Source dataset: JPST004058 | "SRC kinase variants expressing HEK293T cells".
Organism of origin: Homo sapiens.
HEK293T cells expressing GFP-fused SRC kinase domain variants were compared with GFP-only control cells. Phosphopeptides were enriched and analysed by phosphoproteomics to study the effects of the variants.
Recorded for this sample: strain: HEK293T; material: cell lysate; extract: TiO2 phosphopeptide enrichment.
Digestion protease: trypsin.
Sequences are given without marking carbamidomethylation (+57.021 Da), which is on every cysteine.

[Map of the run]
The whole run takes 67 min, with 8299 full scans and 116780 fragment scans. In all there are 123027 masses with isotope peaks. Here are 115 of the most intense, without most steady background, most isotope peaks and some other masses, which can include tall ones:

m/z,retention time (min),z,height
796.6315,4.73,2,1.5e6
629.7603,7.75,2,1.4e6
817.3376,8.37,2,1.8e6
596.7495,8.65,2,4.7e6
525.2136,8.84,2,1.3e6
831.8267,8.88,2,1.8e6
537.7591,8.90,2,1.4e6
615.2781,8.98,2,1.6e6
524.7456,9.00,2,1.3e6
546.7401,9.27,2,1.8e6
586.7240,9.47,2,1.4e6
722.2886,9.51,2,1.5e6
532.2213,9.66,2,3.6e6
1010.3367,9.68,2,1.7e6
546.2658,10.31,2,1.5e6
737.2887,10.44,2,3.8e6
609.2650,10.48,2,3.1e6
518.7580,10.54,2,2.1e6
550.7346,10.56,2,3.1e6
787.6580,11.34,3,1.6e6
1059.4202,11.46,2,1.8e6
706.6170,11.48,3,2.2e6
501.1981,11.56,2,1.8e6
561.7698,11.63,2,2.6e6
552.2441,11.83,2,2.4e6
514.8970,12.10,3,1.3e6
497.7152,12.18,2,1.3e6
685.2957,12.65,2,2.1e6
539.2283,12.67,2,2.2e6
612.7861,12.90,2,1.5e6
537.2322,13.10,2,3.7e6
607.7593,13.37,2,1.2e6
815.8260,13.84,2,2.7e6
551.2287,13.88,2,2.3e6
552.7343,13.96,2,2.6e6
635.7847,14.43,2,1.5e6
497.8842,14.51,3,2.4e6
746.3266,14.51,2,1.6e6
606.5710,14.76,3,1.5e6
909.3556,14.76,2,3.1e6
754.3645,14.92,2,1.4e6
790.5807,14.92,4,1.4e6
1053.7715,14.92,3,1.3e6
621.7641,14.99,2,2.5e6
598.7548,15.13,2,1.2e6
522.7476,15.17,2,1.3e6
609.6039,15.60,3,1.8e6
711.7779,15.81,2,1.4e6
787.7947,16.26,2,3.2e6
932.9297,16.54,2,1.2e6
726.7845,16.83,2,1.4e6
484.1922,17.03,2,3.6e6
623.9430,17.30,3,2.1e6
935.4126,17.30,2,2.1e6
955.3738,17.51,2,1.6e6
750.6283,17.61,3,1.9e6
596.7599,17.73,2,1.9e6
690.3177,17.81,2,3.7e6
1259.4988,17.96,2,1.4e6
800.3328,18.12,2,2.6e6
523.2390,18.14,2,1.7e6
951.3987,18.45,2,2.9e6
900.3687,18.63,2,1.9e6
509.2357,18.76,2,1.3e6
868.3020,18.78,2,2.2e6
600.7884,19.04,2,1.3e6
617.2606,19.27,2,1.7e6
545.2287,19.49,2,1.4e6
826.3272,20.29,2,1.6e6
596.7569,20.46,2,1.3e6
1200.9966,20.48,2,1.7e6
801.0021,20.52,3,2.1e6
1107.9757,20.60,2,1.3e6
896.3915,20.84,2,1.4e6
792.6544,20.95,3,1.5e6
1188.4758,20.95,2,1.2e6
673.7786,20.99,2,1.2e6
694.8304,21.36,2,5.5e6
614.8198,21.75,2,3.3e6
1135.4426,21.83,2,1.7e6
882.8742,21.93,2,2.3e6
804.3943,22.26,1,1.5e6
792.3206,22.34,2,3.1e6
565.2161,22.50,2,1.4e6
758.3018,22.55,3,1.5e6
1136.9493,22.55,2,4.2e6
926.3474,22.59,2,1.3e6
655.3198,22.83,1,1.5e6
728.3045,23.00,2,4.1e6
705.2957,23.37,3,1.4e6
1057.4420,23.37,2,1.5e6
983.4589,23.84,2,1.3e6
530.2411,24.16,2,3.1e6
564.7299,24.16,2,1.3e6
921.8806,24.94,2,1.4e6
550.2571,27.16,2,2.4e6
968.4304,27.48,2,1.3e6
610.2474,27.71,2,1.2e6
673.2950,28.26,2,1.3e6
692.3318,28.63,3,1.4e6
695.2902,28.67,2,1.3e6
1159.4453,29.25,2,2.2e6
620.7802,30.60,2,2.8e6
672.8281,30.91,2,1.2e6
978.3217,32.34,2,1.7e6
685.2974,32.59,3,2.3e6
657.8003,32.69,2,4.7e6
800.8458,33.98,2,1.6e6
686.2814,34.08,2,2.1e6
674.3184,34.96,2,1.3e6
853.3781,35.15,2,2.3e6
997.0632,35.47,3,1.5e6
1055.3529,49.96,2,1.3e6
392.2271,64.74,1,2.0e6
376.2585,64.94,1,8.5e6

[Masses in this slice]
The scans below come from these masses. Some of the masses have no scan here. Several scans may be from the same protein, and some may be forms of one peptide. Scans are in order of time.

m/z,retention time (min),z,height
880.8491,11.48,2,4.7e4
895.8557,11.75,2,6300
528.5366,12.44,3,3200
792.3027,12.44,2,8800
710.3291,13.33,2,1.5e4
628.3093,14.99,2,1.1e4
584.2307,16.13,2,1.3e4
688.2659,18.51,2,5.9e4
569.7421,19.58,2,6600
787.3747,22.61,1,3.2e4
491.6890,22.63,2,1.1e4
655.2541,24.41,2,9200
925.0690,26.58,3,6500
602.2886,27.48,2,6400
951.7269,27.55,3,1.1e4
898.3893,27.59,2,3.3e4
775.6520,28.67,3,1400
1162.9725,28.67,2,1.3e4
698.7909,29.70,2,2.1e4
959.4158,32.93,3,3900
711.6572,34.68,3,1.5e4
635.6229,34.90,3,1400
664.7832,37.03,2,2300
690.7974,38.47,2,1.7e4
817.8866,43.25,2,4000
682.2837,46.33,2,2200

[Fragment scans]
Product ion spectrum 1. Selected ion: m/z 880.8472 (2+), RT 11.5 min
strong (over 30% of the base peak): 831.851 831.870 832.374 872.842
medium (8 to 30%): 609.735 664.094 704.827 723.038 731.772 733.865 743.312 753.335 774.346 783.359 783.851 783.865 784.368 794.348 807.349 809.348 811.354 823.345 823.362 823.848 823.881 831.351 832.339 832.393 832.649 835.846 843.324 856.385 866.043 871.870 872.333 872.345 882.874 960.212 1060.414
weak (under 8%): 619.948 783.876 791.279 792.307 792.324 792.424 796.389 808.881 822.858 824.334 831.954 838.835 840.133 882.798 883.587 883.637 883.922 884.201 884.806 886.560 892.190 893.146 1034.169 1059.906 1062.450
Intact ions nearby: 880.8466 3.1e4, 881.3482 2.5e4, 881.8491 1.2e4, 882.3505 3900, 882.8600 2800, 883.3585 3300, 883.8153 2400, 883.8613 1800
Proposed sequence: no peptide assigned

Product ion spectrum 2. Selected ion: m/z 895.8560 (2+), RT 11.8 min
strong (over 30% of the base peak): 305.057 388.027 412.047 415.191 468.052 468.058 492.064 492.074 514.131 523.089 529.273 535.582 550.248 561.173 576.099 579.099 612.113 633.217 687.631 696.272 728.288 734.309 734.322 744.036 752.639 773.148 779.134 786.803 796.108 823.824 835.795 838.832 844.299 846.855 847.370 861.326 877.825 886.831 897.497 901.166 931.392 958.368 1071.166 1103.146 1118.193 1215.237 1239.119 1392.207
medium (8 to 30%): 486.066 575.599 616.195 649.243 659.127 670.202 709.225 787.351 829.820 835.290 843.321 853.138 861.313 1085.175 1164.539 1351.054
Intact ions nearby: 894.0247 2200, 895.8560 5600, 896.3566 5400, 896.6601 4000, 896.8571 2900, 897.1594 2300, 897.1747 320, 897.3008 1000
Proposed sequence: SGAEGDDTGAPHS[Phospho]PQER (very likely)
Marked peaks:
ion	m/z
y4	529.273
y5	696.272
y15²⁺	823.824
b10	861.326
b11	958.368
y3-NH3	415.191
b10-H2O	843.321
precursor-H3PO4²⁺	846.855

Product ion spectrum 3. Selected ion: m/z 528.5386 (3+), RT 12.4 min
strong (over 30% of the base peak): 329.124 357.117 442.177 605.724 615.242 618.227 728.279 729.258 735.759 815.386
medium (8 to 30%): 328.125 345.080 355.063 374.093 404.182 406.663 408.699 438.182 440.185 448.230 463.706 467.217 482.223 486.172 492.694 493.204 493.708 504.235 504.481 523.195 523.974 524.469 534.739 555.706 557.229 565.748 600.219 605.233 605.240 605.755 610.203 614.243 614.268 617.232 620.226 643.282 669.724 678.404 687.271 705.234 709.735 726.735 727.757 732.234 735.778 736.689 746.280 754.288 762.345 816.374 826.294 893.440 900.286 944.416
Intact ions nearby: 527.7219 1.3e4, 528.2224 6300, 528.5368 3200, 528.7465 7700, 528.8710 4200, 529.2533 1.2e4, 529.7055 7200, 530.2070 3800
Proposed sequence: LY[Phospho]QDTHQEY[Phospho]AR (near certain)
Marked peaks:
ion	m/z
y4	618.227
y5	746.280
y6²⁺	442.177
y7²⁺	492.694
y9²⁺	614.243
y10²⁺	735.759
b2	357.117
b9²⁺	669.724
b10²⁺	705.234
y4-H2O	600.219
y5-H2O	728.279
y5-NH3	729.258
y9-H2O²⁺	605.240
y9-NH3²⁺	605.724
a2	329.124

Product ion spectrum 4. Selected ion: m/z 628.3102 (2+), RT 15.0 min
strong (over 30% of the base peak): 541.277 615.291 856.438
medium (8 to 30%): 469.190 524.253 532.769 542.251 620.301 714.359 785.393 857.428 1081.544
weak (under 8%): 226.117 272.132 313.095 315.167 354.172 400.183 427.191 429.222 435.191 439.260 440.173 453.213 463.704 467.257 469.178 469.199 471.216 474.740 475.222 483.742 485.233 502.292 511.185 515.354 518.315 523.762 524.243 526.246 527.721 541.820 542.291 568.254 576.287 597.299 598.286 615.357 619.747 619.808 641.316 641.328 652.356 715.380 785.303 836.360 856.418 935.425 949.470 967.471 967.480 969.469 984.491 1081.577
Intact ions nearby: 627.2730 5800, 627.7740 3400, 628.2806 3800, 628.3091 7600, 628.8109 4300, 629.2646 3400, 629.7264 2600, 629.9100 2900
Proposed sequence: SSPQAAVPY[Phospho]KK (near certain)
Marked peaks:
ion	m/z
y4	615.291
y5	714.359
y6	785.393
y7	856.438
y8	984.491
y9	1081.544
y9²⁺	541.277
b4	400.183
b5	471.216
b6	542.251
b7	641.328
y8-NH3	967.471
y9-NH3²⁺	532.769
y10-NH3²⁺	576.287
b5-H2O	453.213
b6-H2O	524.243
internal PQ	226.117
internal VPY[Phospho]K	568.254

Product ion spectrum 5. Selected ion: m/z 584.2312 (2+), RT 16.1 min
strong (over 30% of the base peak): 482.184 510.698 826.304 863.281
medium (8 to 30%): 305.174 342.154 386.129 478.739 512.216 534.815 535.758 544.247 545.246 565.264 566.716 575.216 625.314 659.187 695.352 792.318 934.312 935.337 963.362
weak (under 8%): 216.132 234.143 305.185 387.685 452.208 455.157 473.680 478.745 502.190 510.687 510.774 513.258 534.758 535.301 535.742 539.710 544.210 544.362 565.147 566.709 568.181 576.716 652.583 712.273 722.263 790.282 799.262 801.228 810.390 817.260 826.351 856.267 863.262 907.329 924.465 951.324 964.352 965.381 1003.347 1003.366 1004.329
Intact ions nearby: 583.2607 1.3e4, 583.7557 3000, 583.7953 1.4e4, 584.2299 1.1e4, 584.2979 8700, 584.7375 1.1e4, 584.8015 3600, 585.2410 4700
Proposed sequence: FGHY[Phospho]YDASK (likely); FGHYY[Phospho]DASK (long shot)
Marked peaks (first sequence):
ion	m/z
y2	234.143
y3	305.185
y6	826.304
y7	963.362
y7²⁺	482.184
y8²⁺	510.698
b3	342.154
b6	863.281
b7	934.312
y2-H2O	216.132
y5-H2O	565.264
y7-NH3²⁺	473.680
y8-NH3²⁺	502.190
b8-H2O	1003.347
precursor-H2O²⁺	575.216
internal HY[Phospho]YD	659.187

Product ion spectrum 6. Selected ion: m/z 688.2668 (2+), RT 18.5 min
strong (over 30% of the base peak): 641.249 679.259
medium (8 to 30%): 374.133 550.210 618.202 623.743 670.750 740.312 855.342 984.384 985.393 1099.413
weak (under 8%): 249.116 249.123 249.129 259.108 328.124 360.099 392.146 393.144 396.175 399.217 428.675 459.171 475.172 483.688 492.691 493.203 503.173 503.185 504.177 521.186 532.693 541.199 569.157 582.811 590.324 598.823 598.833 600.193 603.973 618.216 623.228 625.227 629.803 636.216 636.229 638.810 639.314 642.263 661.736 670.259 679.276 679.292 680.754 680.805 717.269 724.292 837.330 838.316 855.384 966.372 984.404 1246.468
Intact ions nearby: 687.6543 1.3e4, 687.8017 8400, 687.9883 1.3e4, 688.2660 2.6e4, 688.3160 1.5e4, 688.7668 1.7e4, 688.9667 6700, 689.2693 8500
Proposed sequence: EFDEDVY[Phospho]NHK (near certain)
Marked peaks:
ion	m/z
y4	641.249
y5	740.312
y6	855.342
y7	984.384
y7²⁺	492.691
y8	1099.413
y8²⁺	550.210
y9	1246.468
y9²⁺	623.743
b3	392.146
b4	521.186
b5	636.216
y6-H2O	837.330
y6-NH3	838.316
y7-H2O	966.372
y7-H2O²⁺	483.688
y8-H2O²⁺	541.199
b2-H2O	259.108
b3-H2O	374.133
b4-H2O	503.173
b5-H2O	618.202
b6-H2O	717.269
a2	249.123
precursor-H2O²⁺	679.259
internal DEDV	459.171
y7+i	985.393

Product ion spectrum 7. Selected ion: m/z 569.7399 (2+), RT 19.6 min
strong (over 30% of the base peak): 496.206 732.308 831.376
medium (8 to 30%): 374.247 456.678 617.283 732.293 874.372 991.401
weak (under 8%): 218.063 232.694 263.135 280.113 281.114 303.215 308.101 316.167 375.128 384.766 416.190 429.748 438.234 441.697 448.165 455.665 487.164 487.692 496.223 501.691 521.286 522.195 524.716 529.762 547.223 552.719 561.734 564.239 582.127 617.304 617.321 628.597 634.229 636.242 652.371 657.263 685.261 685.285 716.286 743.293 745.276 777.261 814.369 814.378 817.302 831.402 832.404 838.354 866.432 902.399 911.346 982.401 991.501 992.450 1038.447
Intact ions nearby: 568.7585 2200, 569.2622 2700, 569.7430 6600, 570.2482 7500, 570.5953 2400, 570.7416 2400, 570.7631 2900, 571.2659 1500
Proposed sequence: FCVDY[Phospho]AKR (near certain)
Marked peaks:
ion	m/z
y2	303.215
y3	374.247
y4	617.283
y5	732.308
y6	831.376
y6²⁺	416.190
y7	991.401
y7²⁺	496.206
b2	308.101
b4	522.195
y7-NH3²⁺	487.692
a2	280.113

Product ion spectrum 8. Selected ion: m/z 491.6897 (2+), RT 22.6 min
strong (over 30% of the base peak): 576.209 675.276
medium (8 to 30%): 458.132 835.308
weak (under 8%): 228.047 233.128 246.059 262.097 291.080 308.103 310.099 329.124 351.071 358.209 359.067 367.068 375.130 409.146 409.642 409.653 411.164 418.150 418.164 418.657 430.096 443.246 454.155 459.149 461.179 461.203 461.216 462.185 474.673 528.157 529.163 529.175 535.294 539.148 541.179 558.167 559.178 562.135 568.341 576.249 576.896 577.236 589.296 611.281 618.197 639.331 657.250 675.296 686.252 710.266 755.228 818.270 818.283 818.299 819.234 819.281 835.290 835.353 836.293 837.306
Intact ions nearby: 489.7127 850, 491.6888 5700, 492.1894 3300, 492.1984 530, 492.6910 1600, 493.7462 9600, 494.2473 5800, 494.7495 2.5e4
Relative to scan 7, this peptide measures about 156.10 Da lighter. The peaks in common include scan 7's b2. Moved by the same mass, divided by the ion's charge: scan 7's y4 to 461.179 (y3 here), y5 to 576.209 (y4 here), y6 to 675.276 (y5 here), y7 to 835.308 (y6 here), y7²⁺ to 418.150 (y6²⁺ here).
Proposed sequence: FCVDY[Phospho]AK (near certain)
Marked peaks:
ion	m/z
y3	461.179
y4	576.209
y5	675.276
y6	835.308
y6²⁺	418.150
b2	308.103
y4-NH3	559.178
y6-NH3	818.283
y6-H2O²⁺	409.146
y6-NH3²⁺	409.642
b6-H2O	818.270
internal DY[Phospho]	359.067
internal CVD	375.130
internal VDY[Phospho]	458.132
y6-NH3+i	819.281

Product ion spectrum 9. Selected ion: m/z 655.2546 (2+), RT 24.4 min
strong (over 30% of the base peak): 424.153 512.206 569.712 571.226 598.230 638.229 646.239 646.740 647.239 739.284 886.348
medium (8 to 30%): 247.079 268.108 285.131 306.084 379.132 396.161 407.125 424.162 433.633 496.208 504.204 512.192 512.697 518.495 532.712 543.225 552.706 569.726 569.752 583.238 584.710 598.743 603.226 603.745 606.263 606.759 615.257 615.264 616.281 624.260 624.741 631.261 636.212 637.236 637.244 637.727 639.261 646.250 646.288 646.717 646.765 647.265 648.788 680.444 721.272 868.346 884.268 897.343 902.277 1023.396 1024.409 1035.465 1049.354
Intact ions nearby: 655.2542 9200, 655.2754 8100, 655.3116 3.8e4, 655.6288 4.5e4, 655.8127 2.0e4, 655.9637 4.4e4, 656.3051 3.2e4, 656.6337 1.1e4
Proposed sequence: NGDHFSY[Phospho]FSR (near certain)
Marked peaks:
ion	m/z
y5	739.284
y6	886.348
y7	1023.396
y7²⁺	512.206
y8²⁺	569.726
y9²⁺	598.230
b4	424.162
b5	571.226
y5-H2O	721.272
y6-H2O	868.346
b4-NH3	407.125
b7-NH3	884.268
a4	396.161
precursor-H3PO4²⁺	606.263
precursor-H2O²⁺	646.250
precursor-NH3²⁺	646.740
precursor-NH3²⁺+i	647.239

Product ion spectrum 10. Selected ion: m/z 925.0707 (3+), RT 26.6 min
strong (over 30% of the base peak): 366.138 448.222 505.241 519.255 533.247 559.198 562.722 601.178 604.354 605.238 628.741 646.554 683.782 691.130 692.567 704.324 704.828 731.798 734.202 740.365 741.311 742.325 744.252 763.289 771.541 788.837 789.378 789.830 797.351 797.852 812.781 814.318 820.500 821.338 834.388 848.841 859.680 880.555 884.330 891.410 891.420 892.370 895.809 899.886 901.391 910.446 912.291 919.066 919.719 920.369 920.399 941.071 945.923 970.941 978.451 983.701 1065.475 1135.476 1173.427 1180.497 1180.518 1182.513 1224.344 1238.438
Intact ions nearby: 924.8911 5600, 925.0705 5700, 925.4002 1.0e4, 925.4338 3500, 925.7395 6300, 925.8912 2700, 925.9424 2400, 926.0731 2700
Proposed sequence: QTSNRS[Phospho]EPSGEINIDSSGETVGSGER (long shot); QTS[Phospho]NRSEPSGEINIDSSGETVGSGER (long shot); QTSNRSEPS[Phospho]GEINIDSSGETVGSGER (long shot); QT[Phospho]SNRSEPSGEINIDSSGETVGSGER (long shot)
Marked peaks (first sequence):
ion	m/z
y4	448.222
y5	505.241
y8	834.388
y9	891.420
y10	978.451
y11	1065.475
y11²⁺	533.247
y12	1180.518
y14²⁺	704.324
y19²⁺	945.923
b10²⁺	562.722
b12²⁺	683.782
b14²⁺	797.351
b13-H2O²⁺	731.798
b14-NH3²⁺	788.837
precursor-H2O³⁺	919.066
y14²⁺+i	704.828
b14²⁺+i	797.852

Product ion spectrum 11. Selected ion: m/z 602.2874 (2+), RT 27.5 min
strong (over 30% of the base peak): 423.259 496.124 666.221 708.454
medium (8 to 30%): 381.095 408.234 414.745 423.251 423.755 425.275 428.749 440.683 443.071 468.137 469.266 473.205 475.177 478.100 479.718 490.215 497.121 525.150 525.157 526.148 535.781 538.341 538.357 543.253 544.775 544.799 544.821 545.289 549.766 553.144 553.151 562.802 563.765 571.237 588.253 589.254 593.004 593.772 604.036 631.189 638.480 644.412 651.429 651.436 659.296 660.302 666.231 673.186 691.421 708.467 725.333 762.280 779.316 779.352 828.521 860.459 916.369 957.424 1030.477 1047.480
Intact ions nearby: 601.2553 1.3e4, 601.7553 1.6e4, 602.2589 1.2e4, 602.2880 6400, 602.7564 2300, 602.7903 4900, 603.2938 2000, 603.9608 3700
Proposed sequence: DY[Phospho]HGLIHIR (near certain)
Marked peaks:
ion	m/z
y4	538.341
y5	651.429
y6	708.454
y7²⁺	423.259
y8²⁺	544.775
b3	496.124
b4	553.144
b5	666.231
b6	779.316
b7	916.369
y3-NH3	408.234
y6-NH3	691.421
y7-NH3²⁺	414.745
a4	525.150
precursor-NH3²⁺	593.772

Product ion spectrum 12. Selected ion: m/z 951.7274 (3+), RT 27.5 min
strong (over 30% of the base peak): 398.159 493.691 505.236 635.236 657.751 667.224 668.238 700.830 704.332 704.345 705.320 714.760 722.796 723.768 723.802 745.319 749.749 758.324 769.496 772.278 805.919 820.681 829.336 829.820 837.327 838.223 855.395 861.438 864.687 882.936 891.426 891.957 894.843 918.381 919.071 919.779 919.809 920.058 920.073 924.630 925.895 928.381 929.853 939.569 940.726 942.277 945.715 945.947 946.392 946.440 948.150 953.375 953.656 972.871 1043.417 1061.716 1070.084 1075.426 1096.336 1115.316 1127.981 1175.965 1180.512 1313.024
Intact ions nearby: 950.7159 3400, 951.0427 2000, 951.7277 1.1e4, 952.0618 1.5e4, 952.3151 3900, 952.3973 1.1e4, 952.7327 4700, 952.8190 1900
Proposed sequence: QTS[Phospho]NRS[Phospho]EPSGEINIDSSGETVGSGER (long shot); QTSNRS[Phospho]EPS[Phospho]GEINIDSSGETVGSGER (long shot); QTS[Phospho]NRSEPS[Phospho]GEINIDSSGETVGSGER (long shot); QT[Phospho]S[Phospho]NRSEPSGEINIDSSGETVGSGER (long shot)
Marked peaks (first sequence):
ion	m/z
y5	505.236
y9	891.426
y12	1180.512
y14²⁺	704.332
y19²⁺	945.947
b11²⁺	667.224
b12²⁺	723.768
b14²⁺	837.327
b15²⁺	894.843
b12-H2O²⁺	714.760
b13-NH3²⁺	772.278
b16-NH3²⁺	929.853
b17-H2O²⁺	972.871
precursor-H3PO4³⁺	919.071
precursor-H2O³⁺	945.715

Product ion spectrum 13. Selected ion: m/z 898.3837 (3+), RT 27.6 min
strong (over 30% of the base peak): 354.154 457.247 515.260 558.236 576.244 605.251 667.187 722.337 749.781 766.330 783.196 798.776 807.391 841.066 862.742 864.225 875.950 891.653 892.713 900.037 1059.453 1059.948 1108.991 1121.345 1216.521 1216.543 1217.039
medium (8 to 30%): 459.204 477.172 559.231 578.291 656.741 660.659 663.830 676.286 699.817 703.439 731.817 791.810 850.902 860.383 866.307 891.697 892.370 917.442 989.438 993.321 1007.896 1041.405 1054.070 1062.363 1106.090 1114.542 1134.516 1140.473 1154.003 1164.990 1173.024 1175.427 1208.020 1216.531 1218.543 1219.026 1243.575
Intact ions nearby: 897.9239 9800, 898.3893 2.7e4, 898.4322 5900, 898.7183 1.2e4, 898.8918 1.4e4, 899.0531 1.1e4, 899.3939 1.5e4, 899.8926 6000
Proposed sequence: TCSQVSSY[Phospho]SLEQESN[Deamidated]GEIEHVTK (long shot)
Marked peaks:
ion	m/z
y10	1114.542
y11	1243.575
y14²⁺	807.391
y15²⁺	850.902
y18²⁺	1059.453
y19²⁺	1108.991
y20²⁺	1173.024
y21²⁺	1216.531
b4	477.172
b5	576.244
b8	993.321
y21-NH3²⁺	1208.020
b5-H2O	558.236
b9-H2O	1062.363
b10-H2O	1175.427
precursor-H2O³⁺	892.370
precursor-NH3³⁺	892.713
y18²⁺+i	1059.948

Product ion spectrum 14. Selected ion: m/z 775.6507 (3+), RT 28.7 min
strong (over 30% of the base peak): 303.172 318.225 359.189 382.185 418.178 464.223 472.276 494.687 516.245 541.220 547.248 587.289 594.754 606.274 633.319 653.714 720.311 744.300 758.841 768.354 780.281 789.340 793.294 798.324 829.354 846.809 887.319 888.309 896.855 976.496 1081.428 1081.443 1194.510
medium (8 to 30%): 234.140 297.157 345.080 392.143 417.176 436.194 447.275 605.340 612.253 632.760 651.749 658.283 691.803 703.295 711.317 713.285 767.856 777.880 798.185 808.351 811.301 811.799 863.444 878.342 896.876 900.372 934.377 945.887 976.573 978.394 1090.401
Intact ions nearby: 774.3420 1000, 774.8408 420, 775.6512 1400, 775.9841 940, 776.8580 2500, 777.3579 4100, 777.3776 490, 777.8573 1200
Proposed sequence: ADFTVVAGDEGSSTTGGS[Phospho]SEENK (very likely); ADFTVVAGDEGSSTTGGSS[Phospho]EENK (long shot)
Marked peaks (first sequence):
ion	m/z
y5	606.274
y8	887.319
y9²⁺	494.687
y16²⁺	811.301
y17²⁺	846.809
y19²⁺	945.887
b6	633.319
y8-H3PO4	789.340
y13-H2O²⁺	651.749
b4-H2O	417.176
b5-H2O	516.245
y16²⁺+i	811.799

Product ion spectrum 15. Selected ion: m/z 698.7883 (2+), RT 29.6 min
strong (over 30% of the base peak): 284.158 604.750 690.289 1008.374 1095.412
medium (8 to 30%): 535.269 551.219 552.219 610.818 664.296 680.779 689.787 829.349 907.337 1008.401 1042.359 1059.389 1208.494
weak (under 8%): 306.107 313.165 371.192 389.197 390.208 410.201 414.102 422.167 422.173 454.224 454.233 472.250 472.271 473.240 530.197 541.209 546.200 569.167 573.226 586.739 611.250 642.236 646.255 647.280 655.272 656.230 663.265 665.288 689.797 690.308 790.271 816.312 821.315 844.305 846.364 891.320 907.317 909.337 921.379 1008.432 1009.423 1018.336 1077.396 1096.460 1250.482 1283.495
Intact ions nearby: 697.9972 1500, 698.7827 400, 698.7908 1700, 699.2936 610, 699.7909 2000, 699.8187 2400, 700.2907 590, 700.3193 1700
Proposed sequence: STLSTY[Phospho]LEDCK (near certain)
Marked peaks:
ion	m/z
y3	422.173
y4	551.219
y5	664.296
y6	907.317
y7	1008.374
y8	1095.412
y9	1208.494
y9²⁺	604.750
y10²⁺	655.272
b4	389.197
b7	846.364
b10	1250.482
y5-NH3	647.280
y8-H2O	1077.396
y10-H2O²⁺	646.255
b3-H2O	284.158
b4-H2O	371.192
precursor-H2O²⁺	689.787
precursor-NH3²⁺	690.289

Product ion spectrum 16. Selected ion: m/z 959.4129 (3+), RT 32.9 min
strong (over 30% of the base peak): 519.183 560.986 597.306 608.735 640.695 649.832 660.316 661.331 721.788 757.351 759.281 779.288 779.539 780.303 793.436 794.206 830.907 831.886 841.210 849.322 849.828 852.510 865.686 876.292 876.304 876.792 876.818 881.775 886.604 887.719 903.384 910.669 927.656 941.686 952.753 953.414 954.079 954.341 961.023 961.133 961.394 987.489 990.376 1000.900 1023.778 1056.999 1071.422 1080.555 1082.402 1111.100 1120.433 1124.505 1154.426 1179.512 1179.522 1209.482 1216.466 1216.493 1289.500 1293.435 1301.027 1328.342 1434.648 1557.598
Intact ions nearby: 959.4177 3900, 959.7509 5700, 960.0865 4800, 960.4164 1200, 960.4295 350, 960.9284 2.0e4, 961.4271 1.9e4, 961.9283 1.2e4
Proposed sequence: RPPEPTTPWQEDPEPEDENLY[Phospho]EK (very likely)
Marked peaks:
ion	m/z
y3	519.183
y7	990.376
y9	1216.466
y9²⁺	608.735
y11²⁺	721.788
y12	1557.598
y12²⁺	779.288
y15²⁺	1000.900
b11²⁺	660.316
b12	1434.648
b20²⁺	1179.522
b21²⁺	1301.027
b6-NH3	661.331
b13-H2O²⁺	757.351
precursor-H2O³⁺	953.414

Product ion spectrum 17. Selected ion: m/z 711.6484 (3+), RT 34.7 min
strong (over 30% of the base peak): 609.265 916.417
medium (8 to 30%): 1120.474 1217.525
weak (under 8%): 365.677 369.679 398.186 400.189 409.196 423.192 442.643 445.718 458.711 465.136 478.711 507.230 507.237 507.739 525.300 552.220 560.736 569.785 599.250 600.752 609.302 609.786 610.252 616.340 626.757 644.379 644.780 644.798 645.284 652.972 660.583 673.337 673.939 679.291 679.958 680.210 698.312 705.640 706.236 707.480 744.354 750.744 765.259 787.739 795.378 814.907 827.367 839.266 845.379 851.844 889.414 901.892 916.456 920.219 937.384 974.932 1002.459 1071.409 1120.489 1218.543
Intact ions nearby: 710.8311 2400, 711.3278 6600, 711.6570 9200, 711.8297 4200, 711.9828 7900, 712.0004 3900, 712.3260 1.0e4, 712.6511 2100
Proposed sequence: AERDPEFAPPSDY[Phospho]FVGQK (very likely)
Marked peaks:
ion	m/z
y9	1120.474
y9²⁺	560.736
y10	1217.525
y10²⁺	609.265
y11²⁺	644.780
b6	698.312
b7	845.379
b7²⁺	423.192
b8	916.417
b8²⁺	458.711
b9²⁺	507.237
b14²⁺	851.844
y9-NH3²⁺	552.220
y10-NH3²⁺	600.752
b7-H2O	827.367
precursor-H2O³⁺	705.640
b9²⁺+i	507.739
y11²⁺+i	645.284

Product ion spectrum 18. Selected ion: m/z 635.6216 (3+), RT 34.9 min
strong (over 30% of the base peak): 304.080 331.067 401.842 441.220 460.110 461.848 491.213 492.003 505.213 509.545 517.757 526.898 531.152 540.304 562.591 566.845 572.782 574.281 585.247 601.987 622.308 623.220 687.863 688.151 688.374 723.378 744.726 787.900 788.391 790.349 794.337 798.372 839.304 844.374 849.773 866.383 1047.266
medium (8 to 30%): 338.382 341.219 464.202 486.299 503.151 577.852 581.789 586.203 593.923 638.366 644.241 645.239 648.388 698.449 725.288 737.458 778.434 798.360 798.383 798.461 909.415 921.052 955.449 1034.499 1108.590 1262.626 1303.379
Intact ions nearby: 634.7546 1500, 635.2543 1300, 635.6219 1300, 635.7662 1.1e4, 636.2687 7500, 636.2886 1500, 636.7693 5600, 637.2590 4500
Proposed sequence: SY[Phospho]EALVQHVIEDHER (near certain)
Marked peaks:
ion	m/z
y3	441.220
y6	798.372
y8	1034.499
y8²⁺	517.757
y9²⁺	581.789
y11²⁺	687.863
y12²⁺	723.378
y13²⁺	787.900
y14²⁺	909.415
b2	331.067
b3	460.110
b4	531.152
b5	644.241
y9-H2O²⁺	572.782
y10-H2O²⁺	622.308
b6-H2O	725.288
a4	503.151
internal LVQ	341.219

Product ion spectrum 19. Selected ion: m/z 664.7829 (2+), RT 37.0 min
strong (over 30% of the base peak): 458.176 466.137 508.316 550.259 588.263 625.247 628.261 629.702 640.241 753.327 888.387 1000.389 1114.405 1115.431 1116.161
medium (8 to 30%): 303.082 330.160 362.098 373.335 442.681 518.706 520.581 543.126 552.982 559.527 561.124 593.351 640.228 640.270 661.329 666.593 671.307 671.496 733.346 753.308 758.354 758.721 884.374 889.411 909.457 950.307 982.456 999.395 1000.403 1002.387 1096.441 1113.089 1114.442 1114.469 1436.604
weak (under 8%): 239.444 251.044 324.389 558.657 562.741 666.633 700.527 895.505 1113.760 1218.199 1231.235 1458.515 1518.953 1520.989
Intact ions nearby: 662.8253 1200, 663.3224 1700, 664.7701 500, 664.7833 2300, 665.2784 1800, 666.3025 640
Proposed sequence: TLDDMISY[Phospho]YK (toss-up); TLDDMISYY[Phospho]K (toss-up)
Marked peaks (first sequence):
ion	m/z
y4	640.241
y5	753.327
y6	884.374
y6²⁺	442.681
y7	999.395
y8	1114.405
b3	330.160
b6-H2O	671.307
b7-H2O	758.354
y7+i	1000.403

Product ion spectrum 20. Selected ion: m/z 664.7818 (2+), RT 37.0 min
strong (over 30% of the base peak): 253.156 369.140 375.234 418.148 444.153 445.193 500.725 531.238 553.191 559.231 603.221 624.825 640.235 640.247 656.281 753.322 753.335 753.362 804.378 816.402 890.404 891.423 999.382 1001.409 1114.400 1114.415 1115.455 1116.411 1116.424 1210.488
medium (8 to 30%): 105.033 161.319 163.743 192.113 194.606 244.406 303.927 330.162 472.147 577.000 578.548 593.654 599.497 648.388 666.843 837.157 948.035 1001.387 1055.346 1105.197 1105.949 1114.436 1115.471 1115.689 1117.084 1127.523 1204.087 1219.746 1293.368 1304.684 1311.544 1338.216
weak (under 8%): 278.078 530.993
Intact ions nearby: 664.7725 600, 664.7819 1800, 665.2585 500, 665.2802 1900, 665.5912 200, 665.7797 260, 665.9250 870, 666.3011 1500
Proposed sequence: TLDDMISY[Phospho]YK (toss-up); TLDDMISYY[Phospho]K (long shot)
Marked peaks (first sequence):
ion	m/z
y4	640.235
y5	753.322
y7	999.382
y8	1114.415
b3	330.162
b4	445.193
internal ISY[Phospho]	444.153

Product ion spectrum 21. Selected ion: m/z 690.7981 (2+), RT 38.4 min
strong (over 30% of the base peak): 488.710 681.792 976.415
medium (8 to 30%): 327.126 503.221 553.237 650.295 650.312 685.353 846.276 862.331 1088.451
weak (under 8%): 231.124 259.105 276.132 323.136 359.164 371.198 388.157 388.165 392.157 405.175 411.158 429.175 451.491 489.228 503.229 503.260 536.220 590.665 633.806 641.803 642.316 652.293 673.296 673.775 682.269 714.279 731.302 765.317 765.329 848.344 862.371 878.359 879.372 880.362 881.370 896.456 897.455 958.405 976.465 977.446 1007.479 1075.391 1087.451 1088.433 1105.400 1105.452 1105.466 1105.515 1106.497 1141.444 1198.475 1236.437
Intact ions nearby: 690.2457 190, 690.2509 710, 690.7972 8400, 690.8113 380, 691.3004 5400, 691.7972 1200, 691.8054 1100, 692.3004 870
Proposed sequence: QFEPNDFY[Phospho]LK (near certain)
Marked peaks:
ion	m/z
y3	503.229
y4	650.295
y5	765.317
y6	879.372
y7	976.415
y7²⁺	488.710
y8	1105.466
y8²⁺	553.237
b2	276.132
b3	405.175
b6	731.302
b7	878.359
y6-NH3	862.331
y7-H2O	958.405
y8-H2O	1087.451
y8-NH3	1088.433
b2-NH3	259.105
b3-NH3	388.157
b6-NH3	714.279
precursor-H3PO4²⁺	641.803
precursor-H2O²⁺	681.792

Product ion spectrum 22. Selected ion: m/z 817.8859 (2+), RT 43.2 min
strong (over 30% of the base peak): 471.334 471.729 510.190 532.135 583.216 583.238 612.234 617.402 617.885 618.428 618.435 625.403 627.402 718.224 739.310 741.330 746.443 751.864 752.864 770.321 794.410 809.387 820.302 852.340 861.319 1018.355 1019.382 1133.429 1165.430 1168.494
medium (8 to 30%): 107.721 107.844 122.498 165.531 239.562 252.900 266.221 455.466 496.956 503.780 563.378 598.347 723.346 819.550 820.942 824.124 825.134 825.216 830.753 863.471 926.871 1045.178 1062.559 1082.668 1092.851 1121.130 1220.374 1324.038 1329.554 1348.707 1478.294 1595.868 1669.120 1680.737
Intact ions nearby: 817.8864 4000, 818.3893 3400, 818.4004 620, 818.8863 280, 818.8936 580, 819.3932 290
Proposed sequence: RTY[Phospho]EQMEFPLLK (very likely)
Marked peaks:
ion	m/z
y5	617.402
y6	746.443
b7	1018.355
b8	1165.430
b8²⁺	583.216
precursor-NH3²⁺	809.387

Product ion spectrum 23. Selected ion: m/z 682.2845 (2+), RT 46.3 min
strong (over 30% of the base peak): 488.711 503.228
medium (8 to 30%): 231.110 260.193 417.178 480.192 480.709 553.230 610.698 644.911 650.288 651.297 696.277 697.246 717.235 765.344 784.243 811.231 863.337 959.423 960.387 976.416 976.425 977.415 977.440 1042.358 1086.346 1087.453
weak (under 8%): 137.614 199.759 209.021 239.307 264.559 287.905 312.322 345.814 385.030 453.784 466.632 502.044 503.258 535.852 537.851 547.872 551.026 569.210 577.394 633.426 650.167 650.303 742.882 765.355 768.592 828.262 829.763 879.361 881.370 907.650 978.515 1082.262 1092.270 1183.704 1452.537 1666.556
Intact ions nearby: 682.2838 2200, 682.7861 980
Compared with scan 21, the neutral mass is about 17.03 Da lighter. The peaks in common include scan 21's y3, y4, y6, y7, y7²⁺ and y8²⁺.
Proposed sequence: [Gln->pyro-Glu]-QFEPNDFY[Phospho]LK (near certain)
Marked peaks:
ion	m/z
y2	260.193
y3	503.228
y4	650.288
y6	879.361
y7	976.416
y7²⁺	488.711
y8²⁺	553.230
y7-NH3²⁺	480.192
y8-H2O	1087.453
b6-NH3	697.246
b8-H2O	1086.346
a2	231.110
y7+i	977.415

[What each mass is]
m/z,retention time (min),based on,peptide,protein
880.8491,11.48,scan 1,unassigned,-
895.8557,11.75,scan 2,SGAEGDDTGAPHS[Phospho]PQER,HEATR6
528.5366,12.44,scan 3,LY[Phospho]QDTHQEY[Phospho]AR,ICE1
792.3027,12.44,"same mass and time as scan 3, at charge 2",LY[Phospho]QDTHQEY[Phospho]AR,ICE1
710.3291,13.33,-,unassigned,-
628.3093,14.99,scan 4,SSPQAAVPY[Phospho]KK,ADNP
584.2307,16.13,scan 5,FGHY[Phospho]YDASK (site uncertain),ELP4
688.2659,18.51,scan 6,EFDEDVY[Phospho]NHK,ELP4
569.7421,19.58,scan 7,FCVDY[Phospho]AKR,LIG3
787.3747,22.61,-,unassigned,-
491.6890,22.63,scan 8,FCVDY[Phospho]AK,LIG3
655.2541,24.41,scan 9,NGDHFSY[Phospho]FSR,LIG3
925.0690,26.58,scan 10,QTSNRS[Phospho]EPSGEINIDSSGETVGSGER (site uncertain),NCAPD3
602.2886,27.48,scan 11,DY[Phospho]HGLIHIR,ELP4
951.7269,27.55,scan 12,QTS[Phospho]NRS[Phospho]EPSGEINIDSSGETVGSGER (only a guess),"NCAPD3, if the peptide is right"
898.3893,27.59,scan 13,TCSQVSSY[Phospho]SLEQESN[Deamidated]GEIEHVTK (only a guess),"NCAPD3, if the peptide is right"
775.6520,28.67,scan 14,ADFTVVAGDEGSSTTGGS[Phospho]SEENK (site uncertain),LIG3
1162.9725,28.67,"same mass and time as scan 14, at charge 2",ADFTVVAGDEGSSTTGGS[Phospho]SEENK (site uncertain),LIG3
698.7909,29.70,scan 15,STLSTY[Phospho]LEDCK,COMMD3
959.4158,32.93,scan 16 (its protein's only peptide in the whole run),RPPEPTTPWQEDPEPEDENLY[Phospho]EK,NDUFB11 (rests on one peptide)
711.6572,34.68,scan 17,AERDPEFAPPSDY[Phospho]FVGQK,CCDC174
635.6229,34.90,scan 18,SY[Phospho]EALVQHVIEDHER,ADNP
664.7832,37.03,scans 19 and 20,TLDDMISY[Phospho]YK (site uncertain),CCDC174
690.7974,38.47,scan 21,QFEPNDFY[Phospho]LK,ADNP
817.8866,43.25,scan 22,RTY[Phospho]EQMEFPLLK,ADNP
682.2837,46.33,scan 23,[Gln->pyro-Glu]-QFEPNDFY[Phospho]LK,ADNP

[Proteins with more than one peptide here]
- Scans 4, 18, 21, 22 and 23: 4 peptides of Activity-dependent neuroprotector homeobox protein (ADNP, Q9H2P0). These scans cover residues 40-49, 232-246, 607-617 and 717-728 of its 1102 residues.
- Scans 5, 6 and 11: 3 peptides of Elongator complex protein 4 (ELP4, Q96EB1). These scans cover residues 141-150, 180-188 and 343-351 of its 424 residues.
- Scans 7, 8, 9 and 14: 4 peptides of DNA ligase 3 (LIG3, P49916). These scans cover residues 93-100, 519-528 and 836-858 of its 1009 residues.
- Scans 17, 19 and 20: 2 peptides of Coiled-coil domain-containing protein 174 (CCDC174, Q6PII3). These scans cover residues 384-401 and 455-464 of its 467 residues.